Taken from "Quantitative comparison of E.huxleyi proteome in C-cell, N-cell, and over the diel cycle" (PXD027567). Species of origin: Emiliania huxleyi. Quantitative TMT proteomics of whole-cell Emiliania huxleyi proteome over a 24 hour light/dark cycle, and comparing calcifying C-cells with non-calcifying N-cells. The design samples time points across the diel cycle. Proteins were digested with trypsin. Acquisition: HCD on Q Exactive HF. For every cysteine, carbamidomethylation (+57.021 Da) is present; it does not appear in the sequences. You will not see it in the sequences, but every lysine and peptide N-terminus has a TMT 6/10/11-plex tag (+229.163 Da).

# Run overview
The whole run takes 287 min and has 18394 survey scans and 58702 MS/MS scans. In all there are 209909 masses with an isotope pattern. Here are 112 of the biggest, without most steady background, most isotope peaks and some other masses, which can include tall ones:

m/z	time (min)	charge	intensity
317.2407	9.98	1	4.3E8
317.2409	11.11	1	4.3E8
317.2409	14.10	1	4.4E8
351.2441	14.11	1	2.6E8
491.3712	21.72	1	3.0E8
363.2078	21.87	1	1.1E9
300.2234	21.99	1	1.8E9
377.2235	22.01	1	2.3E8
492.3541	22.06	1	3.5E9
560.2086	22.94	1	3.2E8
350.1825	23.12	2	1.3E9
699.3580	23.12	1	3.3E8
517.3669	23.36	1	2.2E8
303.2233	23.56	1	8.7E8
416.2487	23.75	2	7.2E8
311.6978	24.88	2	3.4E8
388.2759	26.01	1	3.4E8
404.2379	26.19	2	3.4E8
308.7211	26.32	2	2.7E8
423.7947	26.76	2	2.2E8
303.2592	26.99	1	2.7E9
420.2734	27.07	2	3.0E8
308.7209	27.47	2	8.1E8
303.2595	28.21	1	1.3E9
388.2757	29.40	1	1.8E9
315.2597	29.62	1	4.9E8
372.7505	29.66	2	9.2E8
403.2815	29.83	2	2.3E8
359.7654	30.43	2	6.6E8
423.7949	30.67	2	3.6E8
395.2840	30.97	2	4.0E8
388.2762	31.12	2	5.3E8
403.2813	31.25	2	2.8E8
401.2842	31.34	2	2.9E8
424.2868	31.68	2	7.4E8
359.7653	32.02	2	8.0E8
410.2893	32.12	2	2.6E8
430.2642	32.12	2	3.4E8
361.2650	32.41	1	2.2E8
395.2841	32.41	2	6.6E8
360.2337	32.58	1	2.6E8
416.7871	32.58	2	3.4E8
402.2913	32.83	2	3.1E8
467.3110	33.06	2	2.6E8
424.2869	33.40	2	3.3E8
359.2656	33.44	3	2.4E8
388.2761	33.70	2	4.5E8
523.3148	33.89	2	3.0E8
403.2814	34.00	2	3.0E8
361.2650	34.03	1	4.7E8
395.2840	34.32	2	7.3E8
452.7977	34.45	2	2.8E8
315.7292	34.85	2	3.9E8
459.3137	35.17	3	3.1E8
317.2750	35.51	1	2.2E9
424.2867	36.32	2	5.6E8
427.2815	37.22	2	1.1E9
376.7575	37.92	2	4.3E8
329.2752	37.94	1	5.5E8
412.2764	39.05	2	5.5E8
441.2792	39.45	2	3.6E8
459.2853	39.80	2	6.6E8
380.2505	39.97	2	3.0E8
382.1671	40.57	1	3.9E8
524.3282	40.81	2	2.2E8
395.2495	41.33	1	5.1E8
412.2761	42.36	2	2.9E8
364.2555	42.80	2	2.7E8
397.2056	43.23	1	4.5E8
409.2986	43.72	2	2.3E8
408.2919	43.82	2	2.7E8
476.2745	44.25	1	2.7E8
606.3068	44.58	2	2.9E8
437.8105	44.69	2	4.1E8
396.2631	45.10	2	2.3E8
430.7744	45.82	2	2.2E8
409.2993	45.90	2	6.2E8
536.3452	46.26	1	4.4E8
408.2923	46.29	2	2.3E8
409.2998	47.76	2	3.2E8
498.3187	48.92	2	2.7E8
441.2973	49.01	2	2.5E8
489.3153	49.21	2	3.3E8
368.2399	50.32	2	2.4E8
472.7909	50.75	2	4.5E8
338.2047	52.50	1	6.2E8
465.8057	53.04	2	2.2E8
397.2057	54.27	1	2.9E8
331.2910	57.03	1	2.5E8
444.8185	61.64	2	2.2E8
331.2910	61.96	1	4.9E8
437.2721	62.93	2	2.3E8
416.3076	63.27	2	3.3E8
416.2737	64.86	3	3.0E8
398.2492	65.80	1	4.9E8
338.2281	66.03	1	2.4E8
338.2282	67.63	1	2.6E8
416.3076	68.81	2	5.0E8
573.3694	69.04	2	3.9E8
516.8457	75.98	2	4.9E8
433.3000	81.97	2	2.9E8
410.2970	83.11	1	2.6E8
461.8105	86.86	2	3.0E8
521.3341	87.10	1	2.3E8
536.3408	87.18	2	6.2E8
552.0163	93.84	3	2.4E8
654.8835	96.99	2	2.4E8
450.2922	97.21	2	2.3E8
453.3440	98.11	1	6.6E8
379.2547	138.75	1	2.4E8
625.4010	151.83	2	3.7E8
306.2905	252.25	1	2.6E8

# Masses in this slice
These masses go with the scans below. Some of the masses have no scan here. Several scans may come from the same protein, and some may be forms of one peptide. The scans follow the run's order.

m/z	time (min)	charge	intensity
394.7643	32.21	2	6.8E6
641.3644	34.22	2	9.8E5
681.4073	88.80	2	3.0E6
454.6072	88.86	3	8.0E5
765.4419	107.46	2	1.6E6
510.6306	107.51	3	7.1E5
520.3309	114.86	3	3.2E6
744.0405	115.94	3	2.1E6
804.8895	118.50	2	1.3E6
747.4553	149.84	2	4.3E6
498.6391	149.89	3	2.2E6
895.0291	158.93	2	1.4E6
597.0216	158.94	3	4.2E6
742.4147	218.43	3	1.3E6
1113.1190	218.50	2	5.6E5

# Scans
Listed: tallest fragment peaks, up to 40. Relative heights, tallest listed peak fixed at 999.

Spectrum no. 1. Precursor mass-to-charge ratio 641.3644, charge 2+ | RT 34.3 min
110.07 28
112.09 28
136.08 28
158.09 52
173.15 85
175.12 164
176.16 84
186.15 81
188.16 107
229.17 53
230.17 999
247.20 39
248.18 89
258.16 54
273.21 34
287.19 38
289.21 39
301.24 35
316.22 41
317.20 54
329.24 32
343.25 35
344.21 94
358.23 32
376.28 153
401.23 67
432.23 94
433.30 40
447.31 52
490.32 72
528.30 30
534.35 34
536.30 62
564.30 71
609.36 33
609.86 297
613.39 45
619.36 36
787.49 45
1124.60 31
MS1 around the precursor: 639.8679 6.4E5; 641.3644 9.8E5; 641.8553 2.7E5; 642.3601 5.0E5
Best hit: NGYVEGGK (prob. 99%)
Source protein: peptidylprolyl isomerase (EMIHUDRAFT_440955, R1F9L9)
Annotation: 376.28: y1 | 433.30: y2 | 490.32: y3 | 619.36: y4 | 344.21: b1 | 401.23: b2 | 564.30: b3 | 316.22: a1 | 536.30: a3 | 136.08: imm. Y | 230.17: whole tag

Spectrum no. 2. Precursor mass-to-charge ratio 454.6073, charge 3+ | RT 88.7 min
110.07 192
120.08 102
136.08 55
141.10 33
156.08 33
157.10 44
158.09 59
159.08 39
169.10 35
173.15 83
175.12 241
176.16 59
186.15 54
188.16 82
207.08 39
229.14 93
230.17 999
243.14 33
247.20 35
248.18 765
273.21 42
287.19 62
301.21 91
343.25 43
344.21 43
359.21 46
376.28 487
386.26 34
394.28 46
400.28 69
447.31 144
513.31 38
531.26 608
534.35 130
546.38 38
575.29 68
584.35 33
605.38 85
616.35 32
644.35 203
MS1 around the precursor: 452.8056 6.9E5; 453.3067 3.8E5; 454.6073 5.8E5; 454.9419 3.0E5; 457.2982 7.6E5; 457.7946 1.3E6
Best hit: EGDIIASAK (prob. 99%)
Source protein: peptidylprolyl isomerase (EMIHUDRAFT_440955, R1F9L9)
Annotation: 376.28: y1 | 447.31: y2 | 534.35: y3 | 605.38: y4 | 359.21: b1 | 531.26: b3 | 644.35: b4 | 616.35: a4 | 230.17: whole tag

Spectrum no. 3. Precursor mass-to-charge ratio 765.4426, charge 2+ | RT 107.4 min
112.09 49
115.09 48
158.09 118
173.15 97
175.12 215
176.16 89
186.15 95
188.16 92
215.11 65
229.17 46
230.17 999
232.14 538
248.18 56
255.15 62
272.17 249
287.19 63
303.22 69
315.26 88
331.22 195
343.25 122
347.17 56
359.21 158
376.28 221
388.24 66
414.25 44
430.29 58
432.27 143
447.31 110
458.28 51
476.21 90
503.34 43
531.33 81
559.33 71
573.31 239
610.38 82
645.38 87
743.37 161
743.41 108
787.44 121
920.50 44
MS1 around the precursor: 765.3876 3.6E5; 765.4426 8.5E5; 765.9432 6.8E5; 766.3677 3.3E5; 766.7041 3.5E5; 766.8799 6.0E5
Best hit: TTVNFQYAK (prob. 99%)
Source protein: Mitochondrial carrier protein (EMIHUDRAFT_71492, R1FL48)
Annotation: 376.28: y1 | 447.31: y2 | 610.38: y3 | 331.22: b1 | 432.27: b2 | 531.33: b3 | 645.38: b4 | 920.50: b6 | 430.29: y2-NH3 | 414.25: b2-H2O | 303.22: a1 | 503.34: a3 | 230.17: whole tag

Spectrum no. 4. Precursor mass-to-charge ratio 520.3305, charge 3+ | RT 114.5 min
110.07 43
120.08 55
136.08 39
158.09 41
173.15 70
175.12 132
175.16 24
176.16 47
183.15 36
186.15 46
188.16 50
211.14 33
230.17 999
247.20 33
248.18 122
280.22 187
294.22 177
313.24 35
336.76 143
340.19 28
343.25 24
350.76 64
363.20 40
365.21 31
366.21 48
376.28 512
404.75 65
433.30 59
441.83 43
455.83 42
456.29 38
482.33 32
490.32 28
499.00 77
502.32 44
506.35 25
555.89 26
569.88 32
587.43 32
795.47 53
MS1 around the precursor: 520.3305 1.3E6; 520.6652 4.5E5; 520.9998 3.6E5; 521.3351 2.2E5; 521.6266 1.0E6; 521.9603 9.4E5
Best hit: KIPLEVM[+15.9949]VR (prob. 90%)
Source protein: peptidylprolyl isomerase (EMIHUDRAFT_440955, R1F9L9)
Annotation: 175.12: y1 | 587.43: b1 | 294.22: b1++ | 350.76: b2++ | 455.83: b4++ | 569.88: b6++ | 158.09: y1-NH3 | 456.29: y4-CH4SO | 795.47: y7-CH4SO | 499.00: parent-CH4SO+++ | 230.17: whole tag

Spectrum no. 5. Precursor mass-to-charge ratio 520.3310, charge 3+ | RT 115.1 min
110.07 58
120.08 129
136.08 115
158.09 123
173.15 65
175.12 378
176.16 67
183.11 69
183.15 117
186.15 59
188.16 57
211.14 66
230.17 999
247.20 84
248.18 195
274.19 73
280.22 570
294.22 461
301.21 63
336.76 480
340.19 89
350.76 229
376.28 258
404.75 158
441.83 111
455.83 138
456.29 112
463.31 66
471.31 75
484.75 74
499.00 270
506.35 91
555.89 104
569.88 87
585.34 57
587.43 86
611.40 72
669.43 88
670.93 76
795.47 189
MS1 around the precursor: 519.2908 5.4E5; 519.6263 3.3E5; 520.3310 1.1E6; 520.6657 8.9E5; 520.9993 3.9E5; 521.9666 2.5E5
The same precursor as scan 4. The peaks in common include scan 4's b1, b1++, b2++, b4++, b6++ and y1.
Best hit: KIPLEVM[+15.9949]VR (prob. 99%)
Source protein: peptidylprolyl isomerase (EMIHUDRAFT_440955, R1F9L9)
Annotation: 175.12: y1 | 274.19: y2 | 587.43: b1 | 294.22: b1++ | 350.76: b2++ | 455.83: b4++ | 569.88: b6++ | 158.09: y1-NH3 | 456.29: y4-CH4SO | 585.34: y5-CH4SO | 795.47: y7-CH4SO | 499.00: parent-CH4SO+++ | 340.19: int PLE | 230.17: whole tag

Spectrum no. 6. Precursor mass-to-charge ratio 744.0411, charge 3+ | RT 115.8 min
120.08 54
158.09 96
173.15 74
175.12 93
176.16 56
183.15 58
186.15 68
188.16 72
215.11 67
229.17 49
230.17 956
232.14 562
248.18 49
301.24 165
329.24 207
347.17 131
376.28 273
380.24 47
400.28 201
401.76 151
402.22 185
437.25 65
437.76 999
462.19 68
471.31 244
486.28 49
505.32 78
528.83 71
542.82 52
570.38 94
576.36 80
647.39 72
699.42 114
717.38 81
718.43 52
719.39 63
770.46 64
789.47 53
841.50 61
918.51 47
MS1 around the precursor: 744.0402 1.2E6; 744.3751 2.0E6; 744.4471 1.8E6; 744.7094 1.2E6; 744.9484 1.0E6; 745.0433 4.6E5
Best hit: GDKDPIYSATFDDDGR (prob. 99%)
Source protein: peptidylprolyl isomerase (EMIHUDRAFT_440955, R1F9L9)
Annotation: 175.12: y1 | 232.14: y2 | 347.17: y3 | 462.19: y4 | 402.22: b2 | 380.24: b3++ | 437.76: b4++ | 486.28: b5++ | 542.82: b6++ | 158.09: y1-NH3 | 215.11: y2-NH3 | 120.08: imm. F | 230.17: whole tag

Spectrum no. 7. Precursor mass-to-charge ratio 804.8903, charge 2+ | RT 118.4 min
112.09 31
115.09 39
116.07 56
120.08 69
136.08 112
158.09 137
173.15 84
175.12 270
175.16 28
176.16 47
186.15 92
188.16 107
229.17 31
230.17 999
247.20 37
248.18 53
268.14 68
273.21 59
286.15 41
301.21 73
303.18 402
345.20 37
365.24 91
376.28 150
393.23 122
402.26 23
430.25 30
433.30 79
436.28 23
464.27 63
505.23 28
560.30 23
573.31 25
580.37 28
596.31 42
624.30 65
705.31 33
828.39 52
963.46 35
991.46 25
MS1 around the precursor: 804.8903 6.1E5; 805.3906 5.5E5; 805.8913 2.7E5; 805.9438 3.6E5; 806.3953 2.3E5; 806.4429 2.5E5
Best hit: YACFGYTVDGAR (prob. 99%)
Source protein: peptidylprolyl isomerase (EMIHUDRAFT_440955, R1F9L9)
Annotation: 175.12: y1 | 303.18: y3 | 393.23: b1 | 464.27: b2 | 624.30: b3 | 828.39: b5 | 991.46: b6 | 158.09: y1-NH3 | 286.15: y3-NH3 | 365.24: a1 | 436.28: a2 | 596.31: a3 | 963.46: a6 | 112.09: imm. R-NH3 | 120.08: imm. F | 136.08: imm. Y | 230.17: whole tag

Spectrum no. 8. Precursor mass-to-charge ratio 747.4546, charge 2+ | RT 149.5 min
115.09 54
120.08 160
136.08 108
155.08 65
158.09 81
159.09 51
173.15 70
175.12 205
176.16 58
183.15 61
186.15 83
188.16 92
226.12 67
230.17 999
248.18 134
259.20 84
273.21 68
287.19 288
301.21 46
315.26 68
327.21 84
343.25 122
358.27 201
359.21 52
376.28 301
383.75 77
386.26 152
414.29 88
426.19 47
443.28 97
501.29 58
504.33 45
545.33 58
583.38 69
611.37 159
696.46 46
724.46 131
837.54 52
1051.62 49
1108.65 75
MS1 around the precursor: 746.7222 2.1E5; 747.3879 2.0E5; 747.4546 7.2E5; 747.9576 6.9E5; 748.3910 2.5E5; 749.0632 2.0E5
Best hit: GVGPALIQGPLSR (prob. 99%)
Source protein: Mitochondrial carrier protein (EMIHUDRAFT_71492, R1FL48)
Annotation: 175.12: y1 | 1051.62: y10 | 1108.65: y11 | 287.19: b1 | 386.26: b2 | 443.28: b3 | 611.37: b5 | 724.46: b6 | 837.54: b7 | 158.09: y1-NH3 | 259.20: a1 | 358.27: a2 | 583.38: a5 | 696.46: a6 | 226.12: int GPA | 230.17: whole tag

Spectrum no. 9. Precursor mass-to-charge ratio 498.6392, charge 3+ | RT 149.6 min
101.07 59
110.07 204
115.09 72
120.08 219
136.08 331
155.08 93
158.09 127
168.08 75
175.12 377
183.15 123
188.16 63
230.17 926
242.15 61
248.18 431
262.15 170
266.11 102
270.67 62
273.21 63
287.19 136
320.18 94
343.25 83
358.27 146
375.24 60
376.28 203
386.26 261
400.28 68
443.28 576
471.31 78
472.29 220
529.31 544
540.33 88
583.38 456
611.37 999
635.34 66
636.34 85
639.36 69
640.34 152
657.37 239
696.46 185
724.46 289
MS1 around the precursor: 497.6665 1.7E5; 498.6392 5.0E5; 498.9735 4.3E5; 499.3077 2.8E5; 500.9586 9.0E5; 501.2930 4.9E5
Same neutral mass as scan 8, in a different charge state and at about the same time. The peaks in common include that scan's b1, b2, b3, b5, b6 and y1.
Best hit: GVGPALIQGPLSR (prob. 99%)
Source protein: Mitochondrial carrier protein (EMIHUDRAFT_71492, R1FL48)
Annotation: 175.12: y1 | 262.15: y2 | 375.24: y3 | 472.29: y4 | 529.31: y5 | 657.37: y6 | 287.19: b1 | 386.26: b2 | 443.28: b3 | 540.33: b4 | 611.37: b5 | 724.46: b6 | 158.09: y1-NH3 | 639.36: y6-H2O | 640.34: y6-NH3 | 320.18: y6-H2O++ | 358.27: a2 | 583.38: a5 | 696.46: a6 | 155.08: int GP | 242.15: int IQ | 101.07: imm. Q | 230.17: whole tag

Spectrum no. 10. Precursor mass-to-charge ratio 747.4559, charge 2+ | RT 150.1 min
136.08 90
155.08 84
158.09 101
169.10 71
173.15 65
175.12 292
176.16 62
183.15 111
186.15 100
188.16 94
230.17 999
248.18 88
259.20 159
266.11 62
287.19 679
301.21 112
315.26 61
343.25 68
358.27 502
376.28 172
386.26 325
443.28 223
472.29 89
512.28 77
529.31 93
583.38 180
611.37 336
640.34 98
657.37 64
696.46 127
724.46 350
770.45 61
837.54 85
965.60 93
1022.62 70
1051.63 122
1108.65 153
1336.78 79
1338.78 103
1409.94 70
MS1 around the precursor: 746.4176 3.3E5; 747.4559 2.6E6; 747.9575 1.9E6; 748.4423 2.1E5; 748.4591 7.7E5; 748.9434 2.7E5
The same neutral mass as scan 9, in a different charge state and at about the same time. The peaks in common include scan 9's b2, b3, b5, b6, y1, y4, y5 and y6.
Best hit: GVGPALIQGPLSR (prob. 99%)
Source protein: Mitochondrial carrier protein (EMIHUDRAFT_71492, R1FL48)
Annotation: 175.12: y1 | 472.29: y4 | 529.31: y5 | 657.37: y6 | 770.45: y7 | 1051.63: y10 | 1108.65: y11 | 287.19: b1 | 386.26: b2 | 443.28: b3 | 611.37: b5 | 724.46: b6 | 837.54: b7 | 965.60: b8 | 1022.62: b9 | 158.09: y1-NH3 | 512.28: y5-NH3 | 640.34: y6-NH3 | 259.20: a1 | 358.27: a2 | 583.38: a5 | 696.46: a6 | 155.08: int GP | 169.10: int PA | 230.17: whole tag

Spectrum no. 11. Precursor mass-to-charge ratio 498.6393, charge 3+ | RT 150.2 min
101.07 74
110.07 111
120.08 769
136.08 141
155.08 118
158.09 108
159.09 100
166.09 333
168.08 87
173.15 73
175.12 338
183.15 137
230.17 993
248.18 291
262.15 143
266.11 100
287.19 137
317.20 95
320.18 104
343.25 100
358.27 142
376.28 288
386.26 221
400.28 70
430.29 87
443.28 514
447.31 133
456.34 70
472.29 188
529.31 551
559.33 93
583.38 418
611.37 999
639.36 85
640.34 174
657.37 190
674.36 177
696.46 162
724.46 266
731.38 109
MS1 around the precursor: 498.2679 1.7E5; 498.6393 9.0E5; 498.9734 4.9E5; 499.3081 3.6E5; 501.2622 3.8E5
The same precursor as scan 9. The peaks in common include that scan's b3, b5, b6, y1, y2, y4, y5 and y6.
Best hit: GVGPALIQGPLSR (prob. 99%)
Source protein: Mitochondrial carrier protein (EMIHUDRAFT_71492, R1FL48)
Annotation: 175.12: y1 | 262.15: y2 | 472.29: y4 | 529.31: y5 | 657.37: y6 | 287.19: b1 | 386.26: b2 | 443.28: b3 | 611.37: b5 | 724.46: b6 | 158.09: y1-NH3 | 639.36: y6-H2O | 640.34: y6-NH3 | 320.18: y6-H2O++ | 358.27: a2 | 583.38: a5 | 696.46: a6 | 155.08: int GP | 101.07: imm. Q | 230.17: whole tag

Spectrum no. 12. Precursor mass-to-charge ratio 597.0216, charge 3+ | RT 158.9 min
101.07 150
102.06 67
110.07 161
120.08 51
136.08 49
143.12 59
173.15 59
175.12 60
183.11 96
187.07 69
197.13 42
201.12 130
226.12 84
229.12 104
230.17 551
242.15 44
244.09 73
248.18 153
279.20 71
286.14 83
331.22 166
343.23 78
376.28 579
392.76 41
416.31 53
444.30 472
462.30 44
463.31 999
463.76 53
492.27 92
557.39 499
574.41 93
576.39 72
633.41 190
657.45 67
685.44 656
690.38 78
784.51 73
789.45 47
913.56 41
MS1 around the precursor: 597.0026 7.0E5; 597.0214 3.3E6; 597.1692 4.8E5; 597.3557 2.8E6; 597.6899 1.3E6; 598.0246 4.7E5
Best hit: TILQVEGADGLSK (prob. 99%)
Source protein: Mitochondrial carrier protein (EMIHUDRAFT_71492, R1FL48)
Annotation: 376.28: y1 | 463.31: y2 | 576.39: y3 | 633.41: y4 | 331.22: b1 | 444.30: b2 | 557.39: b3 | 685.44: b4 | 784.51: b5 | 913.56: b6 | 416.31: a2 | 657.45: a4 | 183.11: int LS-H2O | 187.07: int EG | 201.12: int LS | 229.12: int VE | 242.15: int LQ | 244.09: int GAD | 286.14: int VEG | 101.07: imm. Q | 102.06: imm. E | 230.17: whole tag

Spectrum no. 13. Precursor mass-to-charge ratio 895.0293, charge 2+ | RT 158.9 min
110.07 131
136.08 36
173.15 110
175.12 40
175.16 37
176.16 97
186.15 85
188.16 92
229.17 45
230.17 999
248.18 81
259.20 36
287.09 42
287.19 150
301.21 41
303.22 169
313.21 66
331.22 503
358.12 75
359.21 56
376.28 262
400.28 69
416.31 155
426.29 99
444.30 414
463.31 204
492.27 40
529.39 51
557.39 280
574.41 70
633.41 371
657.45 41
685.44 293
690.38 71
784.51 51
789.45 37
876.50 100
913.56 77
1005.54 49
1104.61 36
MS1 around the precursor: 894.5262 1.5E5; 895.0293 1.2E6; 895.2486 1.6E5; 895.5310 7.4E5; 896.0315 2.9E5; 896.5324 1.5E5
Same neutral mass as scan 12, at another charge and at about the same time. Shared peaks include that scan's b2, b3, b4, b5, b6, y1, y2 and y4.
Best hit: TILQVEGADGLSK (prob. 99%)
Source protein: Mitochondrial carrier protein (EMIHUDRAFT_71492, R1FL48)
Annotation: 376.28: y1 | 463.31: y2 | 633.41: y4 | 876.50: y7 | 1005.54: y8 | 1104.61: y9 | 331.22: b1 | 444.30: b2 | 557.39: b3 | 685.44: b4 | 784.51: b5 | 913.56: b6 | 426.29: b2-H2O | 303.22: a1 | 416.31: a2 | 529.39: a3 | 657.45: a4 | 230.17: whole tag

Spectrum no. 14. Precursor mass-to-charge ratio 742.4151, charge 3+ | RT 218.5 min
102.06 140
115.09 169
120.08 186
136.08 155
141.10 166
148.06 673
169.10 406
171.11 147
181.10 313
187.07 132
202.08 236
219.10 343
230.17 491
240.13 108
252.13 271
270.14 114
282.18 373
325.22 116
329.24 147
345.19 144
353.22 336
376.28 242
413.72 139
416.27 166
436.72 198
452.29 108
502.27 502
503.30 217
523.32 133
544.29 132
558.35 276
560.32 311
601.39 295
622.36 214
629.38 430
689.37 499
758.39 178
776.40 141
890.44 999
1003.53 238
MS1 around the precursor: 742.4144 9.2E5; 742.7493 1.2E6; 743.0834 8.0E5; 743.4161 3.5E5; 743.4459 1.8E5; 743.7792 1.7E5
Best hit: VSSGESNLVLPTAPALAVAAE (prob. 99%)
Source protein: peptidylprolyl isomerase (EMIHUDRAFT_440955, R1F9L9)
Annotation: 148.06: y1 | 219.10: y2 | 329.24: b1 | 416.27: b2 | 503.30: b3 | 560.32: b4 | 689.37: b5 | 776.40: b6 | 890.44: b7 | 1003.53: b8 | 758.39: b6-H2O | 240.13: int APA | 252.13: int PTA-H2O | 270.14: int PTA | 282.18: int PAL | 353.22: int APAL | 452.29: int PALAV | 523.32: int PALAVA | 102.06: imm. E | 230.17: whole tag

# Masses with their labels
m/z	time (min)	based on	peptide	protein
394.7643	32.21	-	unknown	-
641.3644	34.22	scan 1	NGYVEGGK	peptidylprolyl isomerase (R1F9L9)
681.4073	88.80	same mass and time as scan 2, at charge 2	EGDIIASAK	peptidylprolyl isomerase (R1F9L9)
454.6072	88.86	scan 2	EGDIIASAK	peptidylprolyl isomerase (R1F9L9)
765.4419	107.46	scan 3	TTVNFQYAK	Mitochondrial carrier protein (R1FL48)
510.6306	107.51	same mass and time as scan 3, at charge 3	TTVNFQYAK	Mitochondrial carrier protein (R1FL48)
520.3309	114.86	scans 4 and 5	KIPLEVM[+15.9949]VR	peptidylprolyl isomerase (R1F9L9)
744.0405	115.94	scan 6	GDKDPIYSATFDDDGR	peptidylprolyl isomerase (R1F9L9)
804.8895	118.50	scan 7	YACFGYTVDGAR	peptidylprolyl isomerase (R1F9L9)
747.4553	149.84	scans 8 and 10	GVGPALIQGPLSR	Mitochondrial carrier protein (R1FL48)
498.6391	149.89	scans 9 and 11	GVGPALIQGPLSR	Mitochondrial carrier protein (R1FL48)
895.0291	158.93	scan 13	TILQVEGADGLSK	Mitochondrial carrier protein (R1FL48)
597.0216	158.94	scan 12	TILQVEGADGLSK	Mitochondrial carrier protein (R1FL48)
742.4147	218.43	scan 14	VSSGESNLVLPTAPALAVAAE	peptidylprolyl isomerase (R1F9L9)
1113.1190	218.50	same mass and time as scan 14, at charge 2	VSSGESNLVLPTAPALAVAAE	peptidylprolyl isomerase (R1F9L9)

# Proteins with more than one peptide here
- Scans 1, 2, 4, 5, 6, 7 and 14: 6 peptides of peptidylprolyl isomerase (EMIHUDRAFT_440955, R1F9L9). These scans cover residues 279-286, 289-313, 365-376 and 383-412 of its 412 residues.
- Scans 3, 8, 9, 10, 11, 12 and 13: 3 peptides of Mitochondrial carrier protein (EMIHUDRAFT_71492, R1FL48). These scans cover residues 34-42, 65-77 and 124-136 of its 346 residues.